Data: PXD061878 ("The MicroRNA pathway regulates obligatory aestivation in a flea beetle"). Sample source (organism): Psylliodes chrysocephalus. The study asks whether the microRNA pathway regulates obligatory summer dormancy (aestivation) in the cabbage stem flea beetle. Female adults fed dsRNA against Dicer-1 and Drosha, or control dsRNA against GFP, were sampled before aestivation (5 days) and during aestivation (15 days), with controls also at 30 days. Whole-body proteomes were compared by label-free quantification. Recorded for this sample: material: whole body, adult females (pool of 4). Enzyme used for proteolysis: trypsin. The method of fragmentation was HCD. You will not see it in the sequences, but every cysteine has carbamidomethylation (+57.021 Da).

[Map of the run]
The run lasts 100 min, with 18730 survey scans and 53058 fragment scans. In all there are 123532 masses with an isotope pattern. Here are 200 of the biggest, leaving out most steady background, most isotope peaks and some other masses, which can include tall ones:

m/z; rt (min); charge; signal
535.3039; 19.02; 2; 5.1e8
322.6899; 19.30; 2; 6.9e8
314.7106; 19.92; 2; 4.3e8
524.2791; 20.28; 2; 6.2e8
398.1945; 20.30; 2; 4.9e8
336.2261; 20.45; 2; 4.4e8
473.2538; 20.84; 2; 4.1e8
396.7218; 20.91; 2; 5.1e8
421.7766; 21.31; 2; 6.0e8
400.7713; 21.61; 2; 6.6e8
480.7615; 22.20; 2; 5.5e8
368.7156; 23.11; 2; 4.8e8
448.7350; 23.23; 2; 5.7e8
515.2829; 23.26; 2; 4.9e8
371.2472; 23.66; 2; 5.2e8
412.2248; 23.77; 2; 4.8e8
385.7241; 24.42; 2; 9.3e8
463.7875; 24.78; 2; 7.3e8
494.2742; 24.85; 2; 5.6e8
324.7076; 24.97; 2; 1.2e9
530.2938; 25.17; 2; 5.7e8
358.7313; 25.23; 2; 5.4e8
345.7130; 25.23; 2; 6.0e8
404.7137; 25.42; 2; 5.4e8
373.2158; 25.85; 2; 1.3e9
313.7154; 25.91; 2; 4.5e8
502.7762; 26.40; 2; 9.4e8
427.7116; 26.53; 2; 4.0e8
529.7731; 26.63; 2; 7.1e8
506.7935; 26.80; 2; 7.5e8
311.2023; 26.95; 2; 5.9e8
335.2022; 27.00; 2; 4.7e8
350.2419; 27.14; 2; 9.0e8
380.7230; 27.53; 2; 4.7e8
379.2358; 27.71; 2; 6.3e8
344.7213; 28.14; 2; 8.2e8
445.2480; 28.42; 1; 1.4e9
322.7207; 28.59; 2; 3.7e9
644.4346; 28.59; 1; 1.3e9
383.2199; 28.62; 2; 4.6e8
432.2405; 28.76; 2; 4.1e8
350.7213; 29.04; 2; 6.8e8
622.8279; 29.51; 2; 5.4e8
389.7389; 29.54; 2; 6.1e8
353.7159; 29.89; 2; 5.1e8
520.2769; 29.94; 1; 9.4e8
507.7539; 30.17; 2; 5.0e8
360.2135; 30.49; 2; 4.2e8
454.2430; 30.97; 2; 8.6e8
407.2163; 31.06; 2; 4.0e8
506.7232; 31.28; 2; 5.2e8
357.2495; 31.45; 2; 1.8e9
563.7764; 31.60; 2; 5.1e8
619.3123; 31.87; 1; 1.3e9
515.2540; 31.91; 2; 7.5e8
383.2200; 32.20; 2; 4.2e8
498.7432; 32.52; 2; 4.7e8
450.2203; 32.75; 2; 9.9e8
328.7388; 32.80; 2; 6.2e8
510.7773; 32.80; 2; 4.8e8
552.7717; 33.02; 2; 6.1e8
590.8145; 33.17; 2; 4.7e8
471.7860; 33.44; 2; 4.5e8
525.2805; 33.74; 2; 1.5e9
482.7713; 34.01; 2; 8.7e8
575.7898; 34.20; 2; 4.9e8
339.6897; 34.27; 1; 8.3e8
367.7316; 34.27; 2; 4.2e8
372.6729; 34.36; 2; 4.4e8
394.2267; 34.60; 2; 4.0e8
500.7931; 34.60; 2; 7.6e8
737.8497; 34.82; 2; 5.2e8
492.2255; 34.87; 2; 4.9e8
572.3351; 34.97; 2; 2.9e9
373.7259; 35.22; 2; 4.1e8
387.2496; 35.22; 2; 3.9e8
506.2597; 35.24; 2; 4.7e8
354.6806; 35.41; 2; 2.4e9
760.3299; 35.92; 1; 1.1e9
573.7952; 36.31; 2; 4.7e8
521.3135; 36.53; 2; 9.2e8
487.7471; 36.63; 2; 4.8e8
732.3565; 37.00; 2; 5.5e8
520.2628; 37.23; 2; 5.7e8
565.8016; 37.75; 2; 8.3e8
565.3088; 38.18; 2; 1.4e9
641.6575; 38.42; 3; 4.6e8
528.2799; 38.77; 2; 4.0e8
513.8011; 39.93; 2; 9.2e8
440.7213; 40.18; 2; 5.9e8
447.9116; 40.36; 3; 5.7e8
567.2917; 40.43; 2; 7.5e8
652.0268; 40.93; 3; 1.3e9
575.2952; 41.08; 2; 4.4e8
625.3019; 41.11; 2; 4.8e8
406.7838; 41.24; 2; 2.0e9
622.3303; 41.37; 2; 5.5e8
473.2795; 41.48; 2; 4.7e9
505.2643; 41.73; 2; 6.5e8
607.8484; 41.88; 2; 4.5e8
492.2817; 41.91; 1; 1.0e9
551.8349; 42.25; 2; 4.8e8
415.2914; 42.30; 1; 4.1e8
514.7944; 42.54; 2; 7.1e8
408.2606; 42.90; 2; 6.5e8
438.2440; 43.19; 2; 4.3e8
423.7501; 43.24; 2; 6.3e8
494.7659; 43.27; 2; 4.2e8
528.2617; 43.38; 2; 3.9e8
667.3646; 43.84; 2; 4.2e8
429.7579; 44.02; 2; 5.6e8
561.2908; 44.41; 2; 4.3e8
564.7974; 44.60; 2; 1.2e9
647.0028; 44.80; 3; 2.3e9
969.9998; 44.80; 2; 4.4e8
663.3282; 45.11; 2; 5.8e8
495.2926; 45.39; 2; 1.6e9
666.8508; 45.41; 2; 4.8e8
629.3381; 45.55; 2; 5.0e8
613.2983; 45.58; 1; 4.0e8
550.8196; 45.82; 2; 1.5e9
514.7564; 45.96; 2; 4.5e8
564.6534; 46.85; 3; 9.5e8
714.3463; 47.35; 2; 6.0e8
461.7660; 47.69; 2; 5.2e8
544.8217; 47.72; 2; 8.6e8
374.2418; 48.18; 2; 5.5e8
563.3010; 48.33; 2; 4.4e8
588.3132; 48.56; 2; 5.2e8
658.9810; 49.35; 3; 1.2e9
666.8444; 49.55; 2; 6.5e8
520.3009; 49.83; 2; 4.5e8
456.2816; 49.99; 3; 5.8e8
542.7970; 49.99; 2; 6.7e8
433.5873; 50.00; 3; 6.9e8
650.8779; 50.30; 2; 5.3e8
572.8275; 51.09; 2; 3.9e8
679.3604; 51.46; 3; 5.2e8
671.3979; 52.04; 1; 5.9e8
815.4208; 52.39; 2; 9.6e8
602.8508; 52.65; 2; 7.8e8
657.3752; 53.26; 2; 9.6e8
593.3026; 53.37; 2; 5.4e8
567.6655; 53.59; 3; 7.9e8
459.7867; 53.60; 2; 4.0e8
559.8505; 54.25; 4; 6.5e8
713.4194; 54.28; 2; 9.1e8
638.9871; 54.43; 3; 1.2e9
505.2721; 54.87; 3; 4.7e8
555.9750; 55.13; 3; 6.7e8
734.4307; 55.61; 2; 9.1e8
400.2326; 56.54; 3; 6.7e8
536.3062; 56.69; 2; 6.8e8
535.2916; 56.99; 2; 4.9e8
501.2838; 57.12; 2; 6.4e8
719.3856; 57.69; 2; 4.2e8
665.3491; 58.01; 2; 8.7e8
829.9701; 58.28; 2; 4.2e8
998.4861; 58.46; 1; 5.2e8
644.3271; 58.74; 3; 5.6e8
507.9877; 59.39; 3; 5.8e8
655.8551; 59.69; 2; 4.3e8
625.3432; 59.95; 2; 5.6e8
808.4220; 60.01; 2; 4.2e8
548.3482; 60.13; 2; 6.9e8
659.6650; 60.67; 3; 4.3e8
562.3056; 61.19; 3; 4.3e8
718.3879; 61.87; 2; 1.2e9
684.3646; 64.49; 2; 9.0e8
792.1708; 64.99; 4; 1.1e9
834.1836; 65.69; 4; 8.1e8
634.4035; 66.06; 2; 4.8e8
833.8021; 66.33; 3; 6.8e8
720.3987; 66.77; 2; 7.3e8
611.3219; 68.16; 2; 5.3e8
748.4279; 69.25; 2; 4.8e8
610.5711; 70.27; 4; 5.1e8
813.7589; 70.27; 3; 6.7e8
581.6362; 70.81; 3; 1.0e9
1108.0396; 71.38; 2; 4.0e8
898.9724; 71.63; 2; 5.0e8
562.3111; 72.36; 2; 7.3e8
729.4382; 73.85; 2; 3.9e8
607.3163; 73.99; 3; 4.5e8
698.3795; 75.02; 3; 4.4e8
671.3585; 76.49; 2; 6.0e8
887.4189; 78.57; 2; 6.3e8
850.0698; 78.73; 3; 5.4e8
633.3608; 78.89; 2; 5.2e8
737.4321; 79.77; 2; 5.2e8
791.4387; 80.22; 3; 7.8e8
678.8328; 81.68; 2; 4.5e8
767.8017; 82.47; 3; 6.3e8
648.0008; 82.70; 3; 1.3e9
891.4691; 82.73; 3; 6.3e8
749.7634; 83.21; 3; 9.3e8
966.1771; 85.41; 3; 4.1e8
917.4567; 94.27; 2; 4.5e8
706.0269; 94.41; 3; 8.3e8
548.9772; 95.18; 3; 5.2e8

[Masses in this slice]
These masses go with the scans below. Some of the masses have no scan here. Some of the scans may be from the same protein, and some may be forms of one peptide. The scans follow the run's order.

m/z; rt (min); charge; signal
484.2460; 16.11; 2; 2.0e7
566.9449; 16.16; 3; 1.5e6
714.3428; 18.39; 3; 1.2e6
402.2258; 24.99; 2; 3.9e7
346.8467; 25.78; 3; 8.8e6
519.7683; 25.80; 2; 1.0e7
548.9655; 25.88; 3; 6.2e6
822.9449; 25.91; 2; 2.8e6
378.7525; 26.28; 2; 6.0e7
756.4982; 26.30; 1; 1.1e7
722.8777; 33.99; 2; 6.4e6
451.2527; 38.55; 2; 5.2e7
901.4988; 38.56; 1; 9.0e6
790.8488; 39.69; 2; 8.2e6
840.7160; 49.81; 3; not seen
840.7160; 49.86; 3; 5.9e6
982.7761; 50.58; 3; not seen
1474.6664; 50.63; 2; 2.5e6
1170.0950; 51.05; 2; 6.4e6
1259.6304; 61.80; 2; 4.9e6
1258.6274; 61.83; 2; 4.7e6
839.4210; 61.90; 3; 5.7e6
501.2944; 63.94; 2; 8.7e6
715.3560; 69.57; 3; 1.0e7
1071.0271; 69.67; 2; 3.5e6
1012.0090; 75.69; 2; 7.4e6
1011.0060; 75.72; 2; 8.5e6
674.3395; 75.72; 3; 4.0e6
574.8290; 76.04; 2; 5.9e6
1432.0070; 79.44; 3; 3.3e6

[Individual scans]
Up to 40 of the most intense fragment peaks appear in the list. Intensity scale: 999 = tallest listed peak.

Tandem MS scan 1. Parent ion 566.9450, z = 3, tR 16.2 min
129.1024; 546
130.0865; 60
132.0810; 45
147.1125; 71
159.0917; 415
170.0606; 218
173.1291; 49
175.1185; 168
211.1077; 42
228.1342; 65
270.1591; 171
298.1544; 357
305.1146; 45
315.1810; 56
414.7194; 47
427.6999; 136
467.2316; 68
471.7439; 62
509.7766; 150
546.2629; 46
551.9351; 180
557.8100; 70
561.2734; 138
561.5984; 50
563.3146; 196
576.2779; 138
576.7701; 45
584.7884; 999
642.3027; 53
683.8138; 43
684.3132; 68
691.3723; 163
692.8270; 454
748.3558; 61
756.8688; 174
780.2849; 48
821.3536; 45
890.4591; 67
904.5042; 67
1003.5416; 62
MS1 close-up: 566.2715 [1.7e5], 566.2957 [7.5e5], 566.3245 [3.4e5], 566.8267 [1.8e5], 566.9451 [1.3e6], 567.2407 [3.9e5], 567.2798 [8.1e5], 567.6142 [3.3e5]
Leading candidate: WKTDPENHQSSTLR, probability 0.99
From: Glucose-methanol-choline oxidoreductase N-terminal domain-containing protein (PSYICH_LOCUS11051, A0A9P0GI01)
Interpreted peaks: imm W (159.0917); y1 (175.1185); b2-NH3 (298.1544); b2 (315.1810); y7 2+ (414.7194); y8 2+ (471.7439); parent-NH3 3+ (561.2734); y5 (563.3146); y10-NH3 2+ (576.2779); y10 2+ (584.7884); y11 2+ (642.3027); y12-H2O 2+ (683.8138); y12-NH3 2+ (684.3132); y6 (691.3723); y12 2+ (692.8270); y13-NH3 2+ (748.3558); y13 2+ (756.8688)

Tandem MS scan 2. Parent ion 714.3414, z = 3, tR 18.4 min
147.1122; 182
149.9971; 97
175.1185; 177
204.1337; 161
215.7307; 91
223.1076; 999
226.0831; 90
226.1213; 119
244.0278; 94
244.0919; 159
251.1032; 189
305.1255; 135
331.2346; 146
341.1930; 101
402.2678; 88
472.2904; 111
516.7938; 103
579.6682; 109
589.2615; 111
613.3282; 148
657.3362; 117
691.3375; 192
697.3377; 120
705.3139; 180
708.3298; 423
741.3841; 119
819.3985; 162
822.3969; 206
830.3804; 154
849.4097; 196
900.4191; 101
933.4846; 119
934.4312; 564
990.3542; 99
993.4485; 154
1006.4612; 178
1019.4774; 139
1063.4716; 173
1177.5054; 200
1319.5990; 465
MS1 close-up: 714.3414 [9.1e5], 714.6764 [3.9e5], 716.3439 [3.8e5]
Leading candidate: KAEGNLQYDKYDPNYHGK via the M+1 peak, probability 0.99
From: Glucose-methanol-choline oxidoreductase N-terminal domain-containing protein (PSYICH_LOCUS11051, A0A9P0GI01)
Interpreted peaks: y1 (147.1122); y2 (204.1337); y3 (341.1930); b6 (613.3282); parent-NH3 3+ (708.3298); b7 (741.3841); y7 (830.3804); b15 2+ (900.4191); y8 (993.4485); y17 2+ (1006.4612); b9 (1019.4774)

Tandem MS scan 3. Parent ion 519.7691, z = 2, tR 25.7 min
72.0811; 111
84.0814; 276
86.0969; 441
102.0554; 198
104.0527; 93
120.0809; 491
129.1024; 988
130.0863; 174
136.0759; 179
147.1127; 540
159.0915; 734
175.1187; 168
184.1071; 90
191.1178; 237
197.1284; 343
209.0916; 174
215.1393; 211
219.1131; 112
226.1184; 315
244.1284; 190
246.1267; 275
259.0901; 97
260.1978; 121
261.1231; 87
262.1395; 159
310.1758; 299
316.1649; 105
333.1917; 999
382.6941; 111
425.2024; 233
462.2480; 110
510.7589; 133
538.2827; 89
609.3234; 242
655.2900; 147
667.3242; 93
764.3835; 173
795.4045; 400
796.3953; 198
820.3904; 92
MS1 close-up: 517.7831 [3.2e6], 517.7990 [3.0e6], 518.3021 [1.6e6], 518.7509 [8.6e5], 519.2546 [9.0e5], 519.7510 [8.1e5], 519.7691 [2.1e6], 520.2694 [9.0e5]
Leading candidate: DKWGLEYK, probability 0.99
From: Glucose-methanol-choline oxidoreductase N-terminal domain-containing protein (PSYICH_LOCUS11051, A0A9P0GI01)
Interpreted peaks: imm K-NH3 (84.0814); imm L/I (86.0969); imm E (102.0554); y1-H2O (129.1024); y1-NH3 (130.0863); imm Y (136.0759); y1 (147.1127); imm W (159.0915); b2-H2O (226.1184); b2 (244.1284); y2 (310.1758); y7 2+ (462.2480); parent-H2O 2+ (510.7589); y5 (609.3234); y6 (795.4045)

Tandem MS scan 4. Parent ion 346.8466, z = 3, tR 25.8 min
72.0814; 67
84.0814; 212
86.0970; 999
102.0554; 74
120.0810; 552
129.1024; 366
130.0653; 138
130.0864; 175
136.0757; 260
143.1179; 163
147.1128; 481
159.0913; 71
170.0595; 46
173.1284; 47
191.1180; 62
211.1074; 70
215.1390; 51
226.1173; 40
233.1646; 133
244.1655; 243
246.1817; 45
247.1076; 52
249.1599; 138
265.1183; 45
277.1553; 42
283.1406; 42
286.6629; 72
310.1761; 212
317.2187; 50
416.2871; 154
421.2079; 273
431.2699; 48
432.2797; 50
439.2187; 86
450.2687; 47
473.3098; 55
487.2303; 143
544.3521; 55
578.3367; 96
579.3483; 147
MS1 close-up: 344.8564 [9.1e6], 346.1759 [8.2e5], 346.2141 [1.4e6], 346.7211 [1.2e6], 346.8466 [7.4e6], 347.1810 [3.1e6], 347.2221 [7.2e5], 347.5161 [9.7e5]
Leading candidate: DKWGLEYK, probability 0.99
From: Glucose-methanol-choline oxidoreductase N-terminal domain-containing protein (PSYICH_LOCUS11051, A0A9P0GI01)
Interpreted peaks: imm K-NH3 (84.0814); imm L/I (86.0970); imm E (102.0554); y1-H2O (129.1024); y1-NH3 (130.0864); imm Y (136.0757); y1 (147.1128); imm W (159.0913); y3-H2O 2+ (211.1074); b2-H2O (226.1173); y2 (310.1761); y3-H2O (421.2079); y3 (439.2187); b4 (487.2303)

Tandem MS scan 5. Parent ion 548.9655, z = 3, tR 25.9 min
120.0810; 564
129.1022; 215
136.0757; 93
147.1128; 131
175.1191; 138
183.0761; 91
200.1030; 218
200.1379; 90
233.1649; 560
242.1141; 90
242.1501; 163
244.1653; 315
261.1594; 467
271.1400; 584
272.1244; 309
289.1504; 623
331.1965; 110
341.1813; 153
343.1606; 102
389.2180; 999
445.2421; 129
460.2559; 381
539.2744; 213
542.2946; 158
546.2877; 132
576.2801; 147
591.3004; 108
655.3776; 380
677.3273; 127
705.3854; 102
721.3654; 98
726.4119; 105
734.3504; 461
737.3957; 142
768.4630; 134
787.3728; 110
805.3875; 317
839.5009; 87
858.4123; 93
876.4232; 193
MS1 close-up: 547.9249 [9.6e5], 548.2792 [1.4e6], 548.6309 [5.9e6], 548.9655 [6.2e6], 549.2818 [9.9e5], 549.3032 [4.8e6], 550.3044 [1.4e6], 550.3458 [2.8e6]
Leading candidate: AKNEVILAAGTMNSPK via the M+1 peak, probability 0.99
From: Glucose-methanol-choline oxidoreductase N-terminal domain-containing protein (PSYICH_LOCUS11051, A0A9P0GI01)
Interpreted peaks: y1-H2O (129.1022); y1 (147.1128); internal-AAG (200.1030); b2 (200.1379); y2 (244.1653); y3 (331.1965); internal-NEV (343.1606); y4 (445.2421); b5 (542.2946); y5 (576.2801); b6 (655.3776); y6 (677.3273); y7 (734.3504); b7 (768.4630); y8-H2O (787.3728); y8 (805.3875); b8 (839.5009); y9-H2O (858.4123); y9 (876.4232)

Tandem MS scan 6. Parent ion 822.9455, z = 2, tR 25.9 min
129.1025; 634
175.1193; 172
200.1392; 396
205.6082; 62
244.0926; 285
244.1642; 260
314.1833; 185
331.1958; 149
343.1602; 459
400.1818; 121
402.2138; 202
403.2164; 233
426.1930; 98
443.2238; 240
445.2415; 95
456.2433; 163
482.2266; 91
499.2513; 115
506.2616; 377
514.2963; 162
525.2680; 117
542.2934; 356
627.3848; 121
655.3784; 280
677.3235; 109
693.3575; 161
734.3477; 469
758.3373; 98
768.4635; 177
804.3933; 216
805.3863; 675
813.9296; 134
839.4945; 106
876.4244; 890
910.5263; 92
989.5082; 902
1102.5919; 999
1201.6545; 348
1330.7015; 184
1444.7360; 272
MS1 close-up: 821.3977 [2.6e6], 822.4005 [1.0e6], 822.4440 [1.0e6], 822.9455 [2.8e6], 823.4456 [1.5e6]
Leading candidate: AKNEVILAAGTMNSPK via the M+1 peak, probability 0.99
From: Glucose-methanol-choline oxidoreductase N-terminal domain-containing protein (PSYICH_LOCUS11051, A0A9P0GI01)
Interpreted peaks: y1-H2O (129.1025); b2 (200.1392); internal-NE (244.0926); y2 (244.1642); b3 (314.1833); y3 (331.1958); internal-NEV (343.1602); b4-NH3 (426.1930); b4 (443.2238); y4 (445.2415); internal-NEVI (456.2433); a5 (514.2963); b5-NH3 (525.2680); b5 (542.2934); a6 (627.3848); b6 (655.3784); y6 (677.3235); y7 (734.3477); b7 (768.4635); y8 (805.3863); parent-NH3 2+ (813.9296); b8 (839.4945); y9 (876.4244); b9 (910.5263); y10 (989.5082); y11 (1102.5919); y12 (1201.6545); y13 (1330.7015); y14 (1444.7360)

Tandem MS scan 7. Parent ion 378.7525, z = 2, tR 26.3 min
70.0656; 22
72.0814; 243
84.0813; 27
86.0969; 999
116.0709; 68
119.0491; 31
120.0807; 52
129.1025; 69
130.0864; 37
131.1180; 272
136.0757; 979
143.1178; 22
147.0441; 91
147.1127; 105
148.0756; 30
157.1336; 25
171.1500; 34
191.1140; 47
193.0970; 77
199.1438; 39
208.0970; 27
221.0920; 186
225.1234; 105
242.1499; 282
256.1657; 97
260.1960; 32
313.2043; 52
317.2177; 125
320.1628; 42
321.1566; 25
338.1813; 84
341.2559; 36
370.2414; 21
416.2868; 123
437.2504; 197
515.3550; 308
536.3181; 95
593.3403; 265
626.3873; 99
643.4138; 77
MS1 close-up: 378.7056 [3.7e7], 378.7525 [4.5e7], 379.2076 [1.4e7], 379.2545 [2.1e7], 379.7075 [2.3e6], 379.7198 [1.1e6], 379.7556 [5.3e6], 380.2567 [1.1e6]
Leading candidate: LQVVGIK, probability 0.99
From: Glucose-methanol-choline oxidoreductase N-terminal domain-containing protein (PSYICH_LOCUS11051, A0A9P0GI01)
Interpreted peaks: imm V (72.0814); imm K-NH3 (84.0813); imm L/I (86.0969); y1-H2O (129.1025); y1-NH3 (130.0864); y1 (147.1127); internal-VV-CO (171.1500); internal-VV (199.1438); b2-NH3 (225.1234); b2 (242.1499); internal-VVG (256.1657); y2 (260.1960); y3 (317.2177); parent-NH3 2+ (370.2414); y4 (416.2868); y5 (515.3550); y6-NH3 (626.3873); y6 (643.4138)

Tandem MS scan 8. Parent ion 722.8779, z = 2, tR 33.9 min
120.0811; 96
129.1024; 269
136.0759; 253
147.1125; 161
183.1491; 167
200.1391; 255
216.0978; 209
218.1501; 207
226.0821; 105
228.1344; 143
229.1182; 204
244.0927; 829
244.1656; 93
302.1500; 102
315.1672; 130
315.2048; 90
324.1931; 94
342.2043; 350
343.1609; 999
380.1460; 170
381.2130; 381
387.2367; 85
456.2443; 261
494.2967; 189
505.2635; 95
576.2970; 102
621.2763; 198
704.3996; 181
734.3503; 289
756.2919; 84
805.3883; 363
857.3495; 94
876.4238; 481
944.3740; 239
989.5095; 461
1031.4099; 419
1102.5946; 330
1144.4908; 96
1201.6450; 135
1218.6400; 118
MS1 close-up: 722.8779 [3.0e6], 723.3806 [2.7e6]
Leading candidate: NEVILAAGTMNSPK, probability 0.99
From: Glucose-methanol-choline oxidoreductase N-terminal domain-containing protein (PSYICH_LOCUS11051, A0A9P0GI01)
Interpreted peaks: y1-H2O (129.1024); y1 (147.1125); a2 (216.0978); b2-H2O (226.0821); internal-EV (229.1182); b2 (244.0927); y2 (244.1656); a3 (315.1672); internal-EVI-H2O (324.1931); internal-EVI (342.2043); b3 (343.1609); b4 (456.2443); y7 (734.3503); y8 (805.3883); y9 (876.4238); y10 (989.5095); y11 (1102.5946)

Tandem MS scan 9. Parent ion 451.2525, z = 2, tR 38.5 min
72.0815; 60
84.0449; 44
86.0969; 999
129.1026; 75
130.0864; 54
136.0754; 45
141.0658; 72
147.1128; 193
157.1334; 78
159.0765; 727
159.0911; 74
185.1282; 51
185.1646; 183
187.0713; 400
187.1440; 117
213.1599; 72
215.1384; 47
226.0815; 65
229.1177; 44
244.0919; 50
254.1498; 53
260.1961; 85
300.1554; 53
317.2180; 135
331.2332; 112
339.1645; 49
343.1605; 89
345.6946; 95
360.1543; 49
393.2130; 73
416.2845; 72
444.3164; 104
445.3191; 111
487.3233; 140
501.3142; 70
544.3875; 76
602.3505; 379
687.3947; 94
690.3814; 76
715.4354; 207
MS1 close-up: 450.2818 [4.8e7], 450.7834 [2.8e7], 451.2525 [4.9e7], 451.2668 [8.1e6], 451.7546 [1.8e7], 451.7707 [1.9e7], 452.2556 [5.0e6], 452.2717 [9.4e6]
Leading candidate: DALDAVGIK, probability 0.99
From: Glucose-methanol-choline oxidoreductase N-terminal domain-containing protein (PSYICH_LOCUS11051, A0A9P0GI01)
Interpreted peaks: imm V (72.0815); imm L/I (86.0969); y1-H2O (129.1026); y1-NH3 (130.0864); y1 (147.1128); internal-AL-CO (157.1334); a2 (159.0765); internal-AL (185.1282); b2 (187.0713); internal-LD (229.1177); y2 (260.1961); b3 (300.1554); y3 (317.2180); internal-DAVG (343.1605); y4 (416.2845); y5 (487.3233); y6 (602.3505); y7 (715.4354)

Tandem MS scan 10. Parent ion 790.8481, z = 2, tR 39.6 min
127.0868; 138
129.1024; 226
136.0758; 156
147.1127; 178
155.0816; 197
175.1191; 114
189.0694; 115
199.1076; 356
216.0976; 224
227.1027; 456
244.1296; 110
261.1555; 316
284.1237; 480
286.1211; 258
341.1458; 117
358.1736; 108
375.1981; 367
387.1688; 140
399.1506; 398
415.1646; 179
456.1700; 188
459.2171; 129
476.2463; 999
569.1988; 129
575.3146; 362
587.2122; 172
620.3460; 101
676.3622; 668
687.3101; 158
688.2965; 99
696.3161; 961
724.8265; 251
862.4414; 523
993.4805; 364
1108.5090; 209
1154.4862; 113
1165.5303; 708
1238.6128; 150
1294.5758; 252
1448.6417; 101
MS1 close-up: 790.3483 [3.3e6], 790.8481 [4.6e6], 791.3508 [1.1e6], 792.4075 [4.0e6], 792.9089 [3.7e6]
Leading candidate: MGPEGDMWTVTNNK via the M+1 peak, probability 0.99
From: Glucose-methanol-choline oxidoreductase N-terminal domain-containing protein (PSYICH_LOCUS11051, A0A9P0GI01)
Interpreted peaks: internal-GP-CO (127.0868); y1-H2O (129.1024); y1 (147.1127); internal-GP (155.0816); b2 (189.0694); internal-PE-CO (199.1076); internal-TN (216.0976); internal-PE (227.1027); y2-NH3 (244.1296); y2 (261.1555); internal-GPE (284.1237); b3 (286.1211); internal-GPEG (341.1458); y3-NH3 (358.1736); y3 (375.1981); a4 (387.1688); internal-PEGD (399.1506); b4 (415.1646); y4-NH3 (459.2171); y4 (476.2463); b6-H2O (569.1988); y5 (575.3146); b6 (587.2122); y6 (676.3622); y12-H2O 2+ (687.3101); y12 2+ (696.3161); y13 2+ (724.8265); y7 (862.4414); y8 (993.4805); y9 (1108.5090); y10 (1165.5303); y11 (1294.5758); y13 (1448.6417)

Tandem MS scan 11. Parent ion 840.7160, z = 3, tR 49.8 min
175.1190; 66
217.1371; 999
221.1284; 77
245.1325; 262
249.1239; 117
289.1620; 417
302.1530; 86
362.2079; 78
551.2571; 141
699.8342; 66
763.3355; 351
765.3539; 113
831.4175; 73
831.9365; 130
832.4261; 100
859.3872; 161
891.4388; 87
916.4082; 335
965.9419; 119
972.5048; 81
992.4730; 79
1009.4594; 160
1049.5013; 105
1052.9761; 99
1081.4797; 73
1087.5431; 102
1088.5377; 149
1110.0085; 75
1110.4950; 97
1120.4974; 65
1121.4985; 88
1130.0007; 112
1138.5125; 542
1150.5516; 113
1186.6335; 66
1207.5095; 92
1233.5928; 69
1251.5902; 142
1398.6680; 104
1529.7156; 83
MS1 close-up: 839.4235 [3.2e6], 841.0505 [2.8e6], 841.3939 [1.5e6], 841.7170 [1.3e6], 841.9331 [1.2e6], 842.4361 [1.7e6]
Leading candidate: MLGGGSSVNGMMFTTGTKPDFDNR, probability 0.99
From: Glucose-methanol-choline oxidoreductase N-terminal domain-containing protein (PSYICH_LOCUS11051, A0A9P0GI01)
Interpreted peaks: y1 (175.1190); a2 (217.1371); internal-FT-CO (221.1284); b2 (245.1325); internal-FT (249.1239); y2 (289.1620); b3 (302.1530); y4 (551.2571); y12 2+ (699.8342); y6 (763.3355); y13 2+ (765.3539); y15 2+ (859.3872); y7 (891.4388); y16 2+ (916.4082); y17 2+ (965.9419); y8 (992.4730); y18 2+ (1009.4594); y9 (1049.5013); y19 2+ (1052.9761); y20 2+ (1081.4797); y21 2+ (1110.0085); y22-NH3 2+ (1130.0007); y22 2+ (1138.5125); y10 (1150.5516); y11-H2O (1233.5928); y11 (1251.5902); y12 (1398.6680); y13 (1529.7156)

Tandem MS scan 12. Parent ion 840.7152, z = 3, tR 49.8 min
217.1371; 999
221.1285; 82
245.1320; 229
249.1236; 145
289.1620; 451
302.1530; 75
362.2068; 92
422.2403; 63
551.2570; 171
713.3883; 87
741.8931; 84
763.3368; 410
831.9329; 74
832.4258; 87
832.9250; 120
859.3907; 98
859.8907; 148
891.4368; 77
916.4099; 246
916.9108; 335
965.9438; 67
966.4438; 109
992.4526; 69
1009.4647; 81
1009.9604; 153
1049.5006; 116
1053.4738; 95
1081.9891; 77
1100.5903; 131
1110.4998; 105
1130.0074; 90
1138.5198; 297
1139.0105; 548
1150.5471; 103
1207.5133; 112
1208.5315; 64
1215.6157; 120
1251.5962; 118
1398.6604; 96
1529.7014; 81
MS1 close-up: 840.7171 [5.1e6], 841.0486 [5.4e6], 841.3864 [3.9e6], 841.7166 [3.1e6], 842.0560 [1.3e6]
The same precursor as scan 11 and at about the same time. The peaks in common include that scan's y10, y11, y12, y13, y15 2+, y16 2+, y17 2+ and y18 2+.
Leading candidate: MLGGGSSVNGMMFTTGTKPDFDNR, probability 0.99
From: Glucose-methanol-choline oxidoreductase N-terminal domain-containing protein (PSYICH_LOCUS11051, A0A9P0GI01)
Interpreted peaks: a2 (217.1371); internal-FT-CO (221.1285); b2 (245.1320); internal-FT (249.1236); y2 (289.1620); b3 (302.1530); y4 (551.2570); y6 (763.3368); y15 2+ (859.3907); y15 2+ isotope (859.8907); y7 (891.4368); y16 2+ (916.4099); y16 2+ isotope (916.9108); y17 2+ (965.9438); y17 2+ isotope (966.4438); y18 2+ (1009.4647); y18 2+ isotope (1009.9604); y9 (1049.5006); y10 (1150.5471); y11 (1251.5962); y12 (1398.6604); y13 (1529.7014)

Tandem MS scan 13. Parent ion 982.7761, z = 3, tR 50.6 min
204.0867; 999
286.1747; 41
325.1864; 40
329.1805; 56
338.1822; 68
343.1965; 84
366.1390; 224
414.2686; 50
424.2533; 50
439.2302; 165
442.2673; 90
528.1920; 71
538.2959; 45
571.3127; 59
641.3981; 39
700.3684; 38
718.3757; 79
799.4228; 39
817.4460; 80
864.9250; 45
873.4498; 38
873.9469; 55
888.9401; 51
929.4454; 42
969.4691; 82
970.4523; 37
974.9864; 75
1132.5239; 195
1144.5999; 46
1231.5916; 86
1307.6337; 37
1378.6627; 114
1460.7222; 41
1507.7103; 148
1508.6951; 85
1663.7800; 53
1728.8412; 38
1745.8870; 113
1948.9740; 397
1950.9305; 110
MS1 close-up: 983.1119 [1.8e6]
Leading candidate: TAIGVEFVYNNVTYR, glycosylated (about 1200 Da of glycan, composition uncertain), probability 0.90
From: Glucose-methanol-choline oxidoreductase N-terminal domain-containing protein (PSYICH_LOCUS11051, A0A9P0GI01)
Interpreted peaks: oxonium HexNAc (204.0867); b3 (286.1747); b4-H2O (325.1864); y2 (338.1822); b4 (343.1965); oxonium HexHexNAc (366.1390); a5 (414.2686); b5-H2O (424.2533); y3 (439.2302); b5 (442.2673); oxonium Hex2HexNAc (528.1920); y4 (538.2959); b6 (571.3127); b7-H2O (700.3684); b7 (718.3757); b8-H2O (799.4228); b8 (817.4460); Y0 2+ (873.4498); Y0 2+ isotope (873.9469); y7 (929.4454); Y1 2+ (974.9864); y12 (1460.7222); Y0 (1745.8870); Y1 (1948.9740)

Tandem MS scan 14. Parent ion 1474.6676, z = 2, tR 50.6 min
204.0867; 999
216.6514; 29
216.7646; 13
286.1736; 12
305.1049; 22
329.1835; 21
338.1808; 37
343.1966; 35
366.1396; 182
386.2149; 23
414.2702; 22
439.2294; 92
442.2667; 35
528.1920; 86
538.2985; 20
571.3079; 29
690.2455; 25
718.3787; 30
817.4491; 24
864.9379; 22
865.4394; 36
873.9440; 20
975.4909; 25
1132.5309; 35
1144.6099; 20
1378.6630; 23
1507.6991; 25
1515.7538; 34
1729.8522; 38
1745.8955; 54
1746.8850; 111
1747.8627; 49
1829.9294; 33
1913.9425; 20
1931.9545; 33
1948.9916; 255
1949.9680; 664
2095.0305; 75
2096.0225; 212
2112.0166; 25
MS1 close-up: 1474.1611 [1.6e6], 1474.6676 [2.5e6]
Leading candidate: TAIGVEFVYNN[+1200.4280]VTYR via the M+2 peak, probability 0.90
From: Glucose-methanol-choline oxidoreductase N-terminal domain-containing protein (PSYICH_LOCUS11051, A0A9P0GI01)
Interpreted peaks: oxonium HexNAc (204.0867); b3 (286.1736); y2 (338.1808); b4 (343.1966); oxonium HexHexNAc (366.1396); a5 (414.2702); y3 (439.2294); b5 (442.2667); oxonium Hex2HexNAc (528.1920); y4 (538.2985); b6 (571.3079); b7 (718.3787); b8 (817.4491); Y0 (1745.8955); Y0 isotope (1746.8850); Y1 (1948.9916); Y1+Fuc (2095.0305); Y1+Fuc isotope (2096.0225)

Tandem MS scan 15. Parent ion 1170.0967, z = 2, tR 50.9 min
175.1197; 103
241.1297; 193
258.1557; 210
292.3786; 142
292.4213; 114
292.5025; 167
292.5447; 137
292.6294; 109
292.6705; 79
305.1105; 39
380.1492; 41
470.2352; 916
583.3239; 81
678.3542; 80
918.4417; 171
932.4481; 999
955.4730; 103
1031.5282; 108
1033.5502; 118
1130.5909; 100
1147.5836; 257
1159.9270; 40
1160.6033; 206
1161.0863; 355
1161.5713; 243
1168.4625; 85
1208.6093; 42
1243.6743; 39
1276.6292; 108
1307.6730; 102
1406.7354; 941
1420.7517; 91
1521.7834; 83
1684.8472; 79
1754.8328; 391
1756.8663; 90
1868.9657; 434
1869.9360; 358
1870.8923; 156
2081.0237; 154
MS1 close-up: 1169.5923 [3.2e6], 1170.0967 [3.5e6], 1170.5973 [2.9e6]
Leading candidate: TRPDLAYDYIVIGGGSGGSAVGGR via the M+1 peak, probability 0.90
From: Glucose-methanol-choline oxidoreductase N-terminal domain-containing protein (PSYICH_LOCUS11051, A0A9P0GI01)
Interpreted peaks: y1 (175.1197); b2-NH3 (241.1297); b2 (258.1557); b4 (470.2352); b5 (583.3239); y12 (918.4417); b8 (932.4481); y13 (1031.5282); y14 (1130.5909); parent-H2O 2+ (1160.6033); parent-NH3 2+ (1161.0863); b10 (1208.6093); y15 (1243.6743); b11 (1307.6730); y16 (1406.7354); b12 (1420.7517); y17 (1521.7834); y18 (1684.8472); y20 (1868.9657); y22 (2081.0237)

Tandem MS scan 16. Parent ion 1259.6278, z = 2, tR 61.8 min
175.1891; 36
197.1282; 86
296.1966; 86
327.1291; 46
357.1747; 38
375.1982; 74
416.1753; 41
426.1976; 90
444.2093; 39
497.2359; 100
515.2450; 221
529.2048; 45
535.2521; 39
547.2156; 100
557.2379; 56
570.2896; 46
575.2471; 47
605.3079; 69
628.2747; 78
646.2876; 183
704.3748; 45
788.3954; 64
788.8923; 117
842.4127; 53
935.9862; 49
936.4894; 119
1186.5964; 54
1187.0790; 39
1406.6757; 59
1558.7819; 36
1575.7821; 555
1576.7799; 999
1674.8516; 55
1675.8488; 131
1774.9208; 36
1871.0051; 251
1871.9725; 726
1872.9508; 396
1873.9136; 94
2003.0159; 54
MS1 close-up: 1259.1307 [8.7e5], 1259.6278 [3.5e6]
Leading candidate: VADASAMPVVPSSNTN[+0.9840]SAIVMVAER via the M+1 peak, probability 0.40 / VADASAMPVVPSSN[+0.9840]TNSAIVMVAER via the M+1 peak, probability 0.40 / VADASAMPVVPSSNTNSAIVMVAER via the M+2 peak, probability 0.05
From: Glucose-methanol-choline oxidoreductase N-terminal domain-containing protein (PSYICH_LOCUS11051, A0A9P0GI01)
Interpreted peaks, taking the likeliest candidate: internal-PV (197.1282); internal-PVV (296.1966); b4 (357.1747); y3 (375.1982); b5-H2O (426.1976); b5 (444.2093); b6-H2O (497.2359); b6 (515.2450); y5 (605.3079); b7-H2O (628.2747); b7 (646.2876); y6 (704.3748); y15 2+ (788.8923); b9 (842.4127); y18 2+ (936.4894); y15-H2O (1558.7819); y15 (1576.7799); y16 (1675.8488); y17 (1774.9208); y18 (1871.9725); y19 (2003.0159)

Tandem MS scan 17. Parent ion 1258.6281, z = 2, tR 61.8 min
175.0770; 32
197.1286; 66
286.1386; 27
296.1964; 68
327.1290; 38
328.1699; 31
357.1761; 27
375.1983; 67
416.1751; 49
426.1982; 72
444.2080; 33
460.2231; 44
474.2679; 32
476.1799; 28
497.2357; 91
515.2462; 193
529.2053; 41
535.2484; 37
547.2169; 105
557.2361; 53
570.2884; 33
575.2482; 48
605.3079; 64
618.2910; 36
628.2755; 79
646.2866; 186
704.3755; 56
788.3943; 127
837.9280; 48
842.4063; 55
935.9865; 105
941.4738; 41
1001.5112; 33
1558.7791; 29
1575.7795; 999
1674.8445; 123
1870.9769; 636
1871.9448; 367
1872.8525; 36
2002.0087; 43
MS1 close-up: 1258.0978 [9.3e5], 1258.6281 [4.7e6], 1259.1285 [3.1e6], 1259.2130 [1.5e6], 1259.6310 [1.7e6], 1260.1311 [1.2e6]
Leading candidate: VADASAMPVVPSSNTNSAIVMVAER, probability 0.90
From: Glucose-methanol-choline oxidoreductase N-terminal domain-containing protein (PSYICH_LOCUS11051, A0A9P0GI01)
Interpreted peaks: internal-PV (197.1286); b3 (286.1386); internal-PVV (296.1964); internal-MPV (328.1699); b4 (357.1761); y3 (375.1983); b5-H2O (426.1982); b5 (444.2080); y4 (474.2679); b6-H2O (497.2357); b6 (515.2462); y5 (605.3079); a7 (618.2910); b7-H2O (628.2755); b7 (646.2866); y6 (704.3755); y15 2+ (788.3943); y16 2+ (837.9280); b9 (842.4063); y18 2+ (935.9865); b10 (941.4738); y19 2+ (1001.5112); y15 (1575.7795); y16 (1674.8445); y18 (1870.9769); y19 (2002.0087)

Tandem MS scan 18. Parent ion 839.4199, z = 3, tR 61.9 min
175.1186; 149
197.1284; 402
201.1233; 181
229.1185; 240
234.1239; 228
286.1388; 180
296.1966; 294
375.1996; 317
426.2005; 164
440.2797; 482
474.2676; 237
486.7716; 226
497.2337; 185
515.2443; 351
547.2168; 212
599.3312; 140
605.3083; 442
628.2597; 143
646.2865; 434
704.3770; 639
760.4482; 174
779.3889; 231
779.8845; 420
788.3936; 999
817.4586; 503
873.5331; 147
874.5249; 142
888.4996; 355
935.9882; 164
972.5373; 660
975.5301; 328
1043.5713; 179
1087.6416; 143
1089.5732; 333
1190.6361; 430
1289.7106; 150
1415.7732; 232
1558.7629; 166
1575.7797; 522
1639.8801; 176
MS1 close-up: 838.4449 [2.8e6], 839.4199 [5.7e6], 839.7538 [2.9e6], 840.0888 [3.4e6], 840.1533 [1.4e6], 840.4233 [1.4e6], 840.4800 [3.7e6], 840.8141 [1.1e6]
Same neutral mass as scan 17, at another charge and at about the same time. The peaks in common include scan 17's b7, y3, y4, y5, y6, y15, y15 2+ and y18 2+.
Leading candidate: VADASAMPVVPSSNTNSAIVMVAER, probability 0.99
From: Glucose-methanol-choline oxidoreductase N-terminal domain-containing protein (PSYICH_LOCUS11051, A0A9P0GI01)
Interpreted peaks: y1 (175.1186); internal-PV (197.1284); b3 (286.1388); internal-PVV (296.1966); y3 (375.1996); b5-H2O (426.2005); y4 (474.2676); b6-H2O (497.2337); b6 (515.2443); y5 (605.3083); b7 (646.2865); y6 (704.3770); y15-H2O 2+ (779.3889); y15-NH3 2+ (779.8845); y15 2+ (788.3936); y7 (817.4586); y8 (888.4996); y18 2+ (935.9882); y9 (975.5301); y10 (1089.5732); y15-NH3 (1558.7629); y15 (1575.7797)
Probably mixed in: VETGVLKPGM[+15.9949]VVVFAPANITTEVK (3+), giving b2 (229.1185); y9 (972.5373); y10 (1043.5713); y11 (1190.6361); y12 (1289.7106)

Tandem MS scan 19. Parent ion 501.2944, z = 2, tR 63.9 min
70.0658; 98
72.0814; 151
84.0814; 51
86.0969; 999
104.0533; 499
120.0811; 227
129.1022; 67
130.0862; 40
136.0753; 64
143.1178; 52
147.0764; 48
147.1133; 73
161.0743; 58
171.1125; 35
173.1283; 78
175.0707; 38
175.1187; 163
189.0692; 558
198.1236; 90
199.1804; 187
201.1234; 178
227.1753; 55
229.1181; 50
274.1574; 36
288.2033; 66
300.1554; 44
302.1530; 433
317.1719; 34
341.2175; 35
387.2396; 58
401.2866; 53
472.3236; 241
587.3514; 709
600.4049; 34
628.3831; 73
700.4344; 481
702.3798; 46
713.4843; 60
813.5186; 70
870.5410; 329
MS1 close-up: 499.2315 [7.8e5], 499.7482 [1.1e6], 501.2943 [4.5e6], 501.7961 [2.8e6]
Leading candidate: MGLIDAIIR, probability 0.99
From: Glucose-methanol-choline oxidoreductase N-terminal domain-containing protein (PSYICH_LOCUS11051, A0A9P0GI01)
Interpreted peaks: imm L/I (86.0969); imm M (104.0533); internal-GL-CO (143.1178); a2 (161.0743); internal-GL (171.1125); y1 (175.1187); b2 (189.0692); internal-LI-CO (199.1804); internal-ID-CO (201.1234); internal-LI (227.1753); internal-ID (229.1181); a3 (274.1574); y2 (288.2033); internal-IDA (300.1554); b3 (302.1530); y3 (401.2866); y4 (472.3236); y5 (587.3514); y6 (700.4344); y7 (813.5186); y8 (870.5410)

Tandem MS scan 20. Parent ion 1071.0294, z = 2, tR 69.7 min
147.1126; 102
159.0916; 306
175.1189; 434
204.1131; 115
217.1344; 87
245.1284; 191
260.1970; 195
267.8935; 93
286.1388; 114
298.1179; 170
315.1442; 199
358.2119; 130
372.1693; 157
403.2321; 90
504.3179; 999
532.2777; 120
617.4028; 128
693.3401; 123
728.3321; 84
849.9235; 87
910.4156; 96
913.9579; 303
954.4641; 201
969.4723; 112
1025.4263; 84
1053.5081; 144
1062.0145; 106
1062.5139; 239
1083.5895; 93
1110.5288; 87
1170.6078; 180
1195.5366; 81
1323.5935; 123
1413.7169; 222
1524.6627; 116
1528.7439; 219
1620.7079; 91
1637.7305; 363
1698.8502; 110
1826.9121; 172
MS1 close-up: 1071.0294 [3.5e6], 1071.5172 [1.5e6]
Leading candidate: WQGAGIDGWSHDDVLPFIK, probability 0.99
From: Glucose-methanol-choline oxidoreductase N-terminal domain-containing protein (PSYICH_LOCUS11051, A0A9P0GI01)
Interpreted peaks: y1 (147.1126); imm W (159.0916); internal-PF-CO (217.1344); internal-PF (245.1284); y2 (260.1970); internal-GID (286.1388); b2-NH3 (298.1179); b2 (315.1442); internal-LPF (358.2119); b3 (372.1693); y4 (504.3179); y5 (617.4028); b7 (728.3321); y15 2+ (849.9235); y17 2+ (913.9579); y18-NH3 2+ (969.4723); parent-H2O 2+ (1062.0145); parent-NH3 2+ (1062.5139); y9 (1083.5895); y10 (1170.6078); b11 (1195.5366); y12 (1413.7169); b14 (1524.6627); y13 (1528.7439); b15-NH3 (1620.7079); b15 (1637.7305); y15 (1698.8502); y17 (1826.9121)

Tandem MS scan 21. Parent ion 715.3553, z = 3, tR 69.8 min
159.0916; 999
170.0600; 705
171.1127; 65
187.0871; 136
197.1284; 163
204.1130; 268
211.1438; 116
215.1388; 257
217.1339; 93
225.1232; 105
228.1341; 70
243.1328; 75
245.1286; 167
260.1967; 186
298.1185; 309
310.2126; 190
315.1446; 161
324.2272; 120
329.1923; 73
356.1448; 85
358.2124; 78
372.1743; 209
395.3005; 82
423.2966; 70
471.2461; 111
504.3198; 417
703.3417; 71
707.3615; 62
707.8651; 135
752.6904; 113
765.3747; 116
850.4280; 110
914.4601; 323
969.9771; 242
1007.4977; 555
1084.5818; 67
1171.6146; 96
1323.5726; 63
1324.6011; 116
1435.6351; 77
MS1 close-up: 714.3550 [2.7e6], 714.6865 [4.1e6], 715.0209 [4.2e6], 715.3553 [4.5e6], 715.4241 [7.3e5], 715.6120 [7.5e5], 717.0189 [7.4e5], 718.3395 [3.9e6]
Leading candidate: WQGAGIDGWSHDDVLPFIK via the M+3 peak, probability 0.60 / another sequence or form, probability 0.40
From: Glucose-methanol-choline oxidoreductase N-terminal domain-containing protein (PSYICH_LOCUS11051, A0A9P0GI01), if the peptide is right
Interpreted peaks: imm W (159.0916); y2 (260.1967); b2-NH3 (298.1185); internal-VLP (310.2126); b2 (315.1446); internal-LPF (358.2124); y4 (504.3198); y12 2+ (707.3615); y12 2+ isotope (707.8651)

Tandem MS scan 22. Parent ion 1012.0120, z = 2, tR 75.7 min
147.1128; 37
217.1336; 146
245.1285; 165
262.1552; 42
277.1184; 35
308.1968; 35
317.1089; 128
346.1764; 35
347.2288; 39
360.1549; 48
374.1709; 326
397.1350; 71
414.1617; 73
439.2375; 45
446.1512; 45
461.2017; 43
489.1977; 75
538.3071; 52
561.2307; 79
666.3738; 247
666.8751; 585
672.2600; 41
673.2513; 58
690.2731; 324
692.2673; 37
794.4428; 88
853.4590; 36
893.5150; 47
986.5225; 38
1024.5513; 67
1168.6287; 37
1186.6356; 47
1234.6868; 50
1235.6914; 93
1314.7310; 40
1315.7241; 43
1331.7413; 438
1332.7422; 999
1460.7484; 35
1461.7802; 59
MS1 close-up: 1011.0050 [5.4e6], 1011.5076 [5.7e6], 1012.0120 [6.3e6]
Leading candidate: SNDPFEPPIMVGNYLTVK via the M+2 peak, probability 0.99
From: Glucose-methanol-choline oxidoreductase N-terminal domain-containing protein (PSYICH_LOCUS11051, A0A9P0GI01)
Interpreted peaks: y1 (147.1128); internal-PPI (308.1968); b3 (317.1089); y3 (347.2288); internal-DPF (360.1549); internal-PFE (374.1709); b4-NH3 (397.1350); b4 (414.1617); internal-PPIM (439.2375); internal-DPFE (489.1977); internal-PPIMV (538.3071); b5 (561.2307); y12 2+ (666.3738); y12 2+ isotope (666.8751); b6-H2O (672.2600); b6-NH3 (673.2513); b6 (690.2731); y7 (794.4428); y8 (893.5150); y9 (1024.5513); y11 (1234.6868); y11 isotope (1235.6914); y12 (1331.7413); y12 isotope (1332.7422)

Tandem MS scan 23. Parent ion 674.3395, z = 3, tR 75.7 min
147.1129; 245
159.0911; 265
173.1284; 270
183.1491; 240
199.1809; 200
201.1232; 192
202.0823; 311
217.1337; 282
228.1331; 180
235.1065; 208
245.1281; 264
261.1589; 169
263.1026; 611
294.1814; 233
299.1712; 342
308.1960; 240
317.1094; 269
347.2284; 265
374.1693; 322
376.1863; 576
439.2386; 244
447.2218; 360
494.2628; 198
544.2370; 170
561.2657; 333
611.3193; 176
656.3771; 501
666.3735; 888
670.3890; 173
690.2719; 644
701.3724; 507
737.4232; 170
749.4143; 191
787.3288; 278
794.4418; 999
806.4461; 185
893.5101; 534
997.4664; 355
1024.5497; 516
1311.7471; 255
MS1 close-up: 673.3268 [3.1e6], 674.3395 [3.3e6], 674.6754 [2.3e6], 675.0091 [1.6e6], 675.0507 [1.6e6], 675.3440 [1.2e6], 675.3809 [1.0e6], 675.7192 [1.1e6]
Leading candidate: SNDPFEPPIMVGNYLTVK, probability 0.99
From: Glucose-methanol-choline oxidoreductase N-terminal domain-containing protein (PSYICH_LOCUS11051, A0A9P0GI01)
Interpreted peaks: y1 (147.1129); internal-TV-CO (173.1284); internal-TV (201.1232); b2 (202.0823); internal-PF-CO (217.1337); internal-PF (245.1281); internal-PPI (308.1960); b3 (317.1094); y3 (347.2284); internal-PFE (374.1693); internal-PPIM (439.2386); y12 2+ (666.3735); b6 (690.2719); y6 (737.4232); b7 (787.3288); y7 (794.4418); y8 (893.5101); b9 (997.4664); y9 (1024.5497)

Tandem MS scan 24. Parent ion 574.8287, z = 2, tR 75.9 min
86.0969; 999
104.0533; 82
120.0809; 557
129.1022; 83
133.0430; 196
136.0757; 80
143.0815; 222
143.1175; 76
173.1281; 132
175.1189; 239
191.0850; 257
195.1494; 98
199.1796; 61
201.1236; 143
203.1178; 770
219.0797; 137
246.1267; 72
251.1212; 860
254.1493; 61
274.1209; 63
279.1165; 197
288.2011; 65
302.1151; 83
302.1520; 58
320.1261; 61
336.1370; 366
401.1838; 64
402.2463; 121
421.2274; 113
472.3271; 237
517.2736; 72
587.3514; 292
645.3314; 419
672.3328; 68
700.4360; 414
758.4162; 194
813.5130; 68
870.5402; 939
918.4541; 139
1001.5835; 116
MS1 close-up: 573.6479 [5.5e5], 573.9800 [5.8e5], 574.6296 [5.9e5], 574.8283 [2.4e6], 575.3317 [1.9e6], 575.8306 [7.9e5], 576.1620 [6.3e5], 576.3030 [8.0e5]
Relative to scan 19, the neutral mass is about 147.07 Da heavier. Shared peaks include that scan's y1, y2, y4, y5, y6, y7 and y8. Shifted by that mass: that scan's b2 to 336.1370 (b3 here).
Leading candidate: FMGLIDAIIR, probability 0.99
From: Glucose-methanol-choline oxidoreductase N-terminal domain-containing protein (PSYICH_LOCUS11051, A0A9P0GI01)
Interpreted peaks: imm L/I (86.0969); imm M (104.0533); imm F (120.0809); y1 (175.1189); a2 (251.1212); b2 (279.1165); y2 (288.2011); internal-MGL (302.1520); b3 (336.1370); y4 (472.3271); y5 (587.3514); y6 (700.4360); y7 (813.5130); y8 (870.5402); y9 (1001.5835)

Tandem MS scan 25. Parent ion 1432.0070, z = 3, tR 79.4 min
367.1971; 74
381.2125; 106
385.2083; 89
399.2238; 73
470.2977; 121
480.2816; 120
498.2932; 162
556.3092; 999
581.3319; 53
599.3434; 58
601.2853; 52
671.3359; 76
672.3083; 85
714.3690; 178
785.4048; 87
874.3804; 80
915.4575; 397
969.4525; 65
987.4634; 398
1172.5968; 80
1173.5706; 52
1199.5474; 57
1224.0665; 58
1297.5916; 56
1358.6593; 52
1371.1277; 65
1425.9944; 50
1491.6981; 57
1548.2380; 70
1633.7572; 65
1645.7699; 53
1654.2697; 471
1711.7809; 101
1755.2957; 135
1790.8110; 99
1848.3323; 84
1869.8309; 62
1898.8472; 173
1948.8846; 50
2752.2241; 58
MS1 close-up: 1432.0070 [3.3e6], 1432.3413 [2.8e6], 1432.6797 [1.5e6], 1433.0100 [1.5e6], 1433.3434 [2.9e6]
Leading candidate: LPSTVTDASDPDIQLFFTVTSHQCSSTGESGLPFDPTNPK, probability 0.90
From: Glucose-methanol-choline oxidoreductase N-terminal domain-containing protein (PSYICH_LOCUS11051, A0A9P0GI01)
Interpreted peaks: b4-H2O (381.2125); internal-PSTV (385.2083); b4 (399.2238); a5 (470.2977); b5-H2O (480.2816); b5 (498.2932); y5 (556.3092); b6-H2O (581.3319); b6 (599.3434); internal-PSTVTD (601.2853); y6 (671.3359); b7 (714.3690); b8 (785.4048); y8 (915.4575); b10-H2O (969.4525); b10 (987.4634); y11 (1172.5968); b12 (1199.5474); y23 2+ (1224.0665); y24 2+ (1297.5916); y13 (1358.6593); y25 2+ (1371.1277); parent-H2O 3+ (1425.9944); y27 2+ (1491.6981); y28 2+ (1548.2380); y16 (1633.7572); y30-NH3 2+ (1645.7699); y30 2+ (1654.2697); y31 2+ (1711.7809); y32 2+ (1755.2957); y33 2+ (1790.8110); y34 2+ (1848.3323); b35 2+ (1869.8309); y35 2+ (1898.8472)

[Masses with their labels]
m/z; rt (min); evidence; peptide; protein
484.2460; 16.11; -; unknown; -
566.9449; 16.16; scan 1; WKTDPENHQSSTLR; Glucose-methanol-choline oxidoreductase N-terminal domain-containing protein (A0A9P0GI01)
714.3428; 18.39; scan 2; KAEGNLQYDKYDPNYHGK via the M+1 peak; Glucose-methanol-choline oxidoreductase N-terminal domain-containing protein (A0A9P0GI01)
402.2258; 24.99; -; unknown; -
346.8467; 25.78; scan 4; DKWGLEYK; Glucose-methanol-choline oxidoreductase N-terminal domain-containing protein (A0A9P0GI01)
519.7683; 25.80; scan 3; DKWGLEYK; Glucose-methanol-choline oxidoreductase N-terminal domain-containing protein (A0A9P0GI01)
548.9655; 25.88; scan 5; AKNEVILAAGTMNSPK via the M+1 peak; Glucose-methanol-choline oxidoreductase N-terminal domain-containing protein (A0A9P0GI01)
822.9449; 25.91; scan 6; AKNEVILAAGTMNSPK via the M+1 peak; Glucose-methanol-choline oxidoreductase N-terminal domain-containing protein (A0A9P0GI01)
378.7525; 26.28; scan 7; LQVVGIK; Glucose-methanol-choline oxidoreductase N-terminal domain-containing protein (A0A9P0GI01)
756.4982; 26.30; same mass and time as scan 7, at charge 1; LQVVGIK; Glucose-methanol-choline oxidoreductase N-terminal domain-containing protein (A0A9P0GI01)
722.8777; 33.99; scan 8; NEVILAAGTMNSPK; Glucose-methanol-choline oxidoreductase N-terminal domain-containing protein (A0A9P0GI01)
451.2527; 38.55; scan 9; DALDAVGIK; Glucose-methanol-choline oxidoreductase N-terminal domain-containing protein (A0A9P0GI01)
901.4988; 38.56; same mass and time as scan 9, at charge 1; DALDAVGIK; Glucose-methanol-choline oxidoreductase N-terminal domain-containing protein (A0A9P0GI01)
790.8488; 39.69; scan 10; MGPEGDMWTVTNNK via the M+1 peak; Glucose-methanol-choline oxidoreductase N-terminal domain-containing protein (A0A9P0GI01)
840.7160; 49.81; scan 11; MLGGGSSVNGMMFTTGTKPDFDNR; Glucose-methanol-choline oxidoreductase N-terminal domain-containing protein (A0A9P0GI01)
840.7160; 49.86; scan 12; MLGGGSSVNGMMFTTGTKPDFDNR; Glucose-methanol-choline oxidoreductase N-terminal domain-containing protein (A0A9P0GI01)
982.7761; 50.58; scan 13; TAIGVEFVYNNVTYR carrying about 1200 Da of N-glycan of unsettled composition; Glucose-methanol-choline oxidoreductase N-terminal domain-containing protein (A0A9P0GI01)
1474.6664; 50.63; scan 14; TAIGVEFVYNN[+1200.4280]VTYR via the M+2 peak; Glucose-methanol-choline oxidoreductase N-terminal domain-containing protein (A0A9P0GI01)
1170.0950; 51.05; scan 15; TRPDLAYDYIVIGGGSGGSAVGGR via the M+1 peak; Glucose-methanol-choline oxidoreductase N-terminal domain-containing protein (A0A9P0GI01)
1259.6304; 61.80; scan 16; VADASAMPVVPSSNTN[+0.9840]SAIVMVAER via the M+1 peak (uncertain); Glucose-methanol-choline oxidoreductase N-terminal domain-containing protein (A0A9P0GI01)
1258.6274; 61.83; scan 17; VADASAMPVVPSSNTNSAIVMVAER; Glucose-methanol-choline oxidoreductase N-terminal domain-containing protein (A0A9P0GI01)
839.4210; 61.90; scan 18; VADASAMPVVPSSNTNSAIVMVAER; Glucose-methanol-choline oxidoreductase N-terminal domain-containing protein (A0A9P0GI01)
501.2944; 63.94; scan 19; MGLIDAIIR; Glucose-methanol-choline oxidoreductase N-terminal domain-containing protein (A0A9P0GI01)
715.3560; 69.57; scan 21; WQGAGIDGWSHDDVLPFIK via the M+3 peak (uncertain); Glucose-methanol-choline oxidoreductase N-terminal domain-containing protein (A0A9P0GI01), if the peptide is right
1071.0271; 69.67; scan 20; WQGAGIDGWSHDDVLPFIK; Glucose-methanol-choline oxidoreductase N-terminal domain-containing protein (A0A9P0GI01)
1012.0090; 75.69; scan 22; SNDPFEPPIMVGNYLTVK via the M+2 peak; Glucose-methanol-choline oxidoreductase N-terminal domain-containing protein (A0A9P0GI01)
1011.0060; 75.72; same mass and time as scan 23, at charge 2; SNDPFEPPIMVGNYLTVK; Glucose-methanol-choline oxidoreductase N-terminal domain-containing protein (A0A9P0GI01)
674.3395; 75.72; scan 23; SNDPFEPPIMVGNYLTVK; Glucose-methanol-choline oxidoreductase N-terminal domain-containing protein (A0A9P0GI01)
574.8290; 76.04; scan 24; FMGLIDAIIR; Glucose-methanol-choline oxidoreductase N-terminal domain-containing protein (A0A9P0GI01)
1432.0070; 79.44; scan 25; LPSTVTDASDPDIQLFFTVTSHQCSSTGESGLPFDPTNPK; Glucose-methanol-choline oxidoreductase N-terminal domain-containing protein (A0A9P0GI01)

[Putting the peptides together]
- Scans 1, 2, 3, 4, 5, 6, 7, 8, 9, 10, 11, 12, 13, 14, 15, 16, 17, 18, 19, 20, 22, 23, 24 and 25: 17 peptides of Glucose-methanol-choline oxidoreductase N-terminal domain-containing protein (PSYICH_LOCUS11051, A0A9P0GI01). These scans cover residues 26-35, 51-74, 138-198, 288-302, 305-320, 331-339, 400-439, 463-480, 504-511, 536-570 and 574-598 of its 608 residues. Scan 21 may belong here too.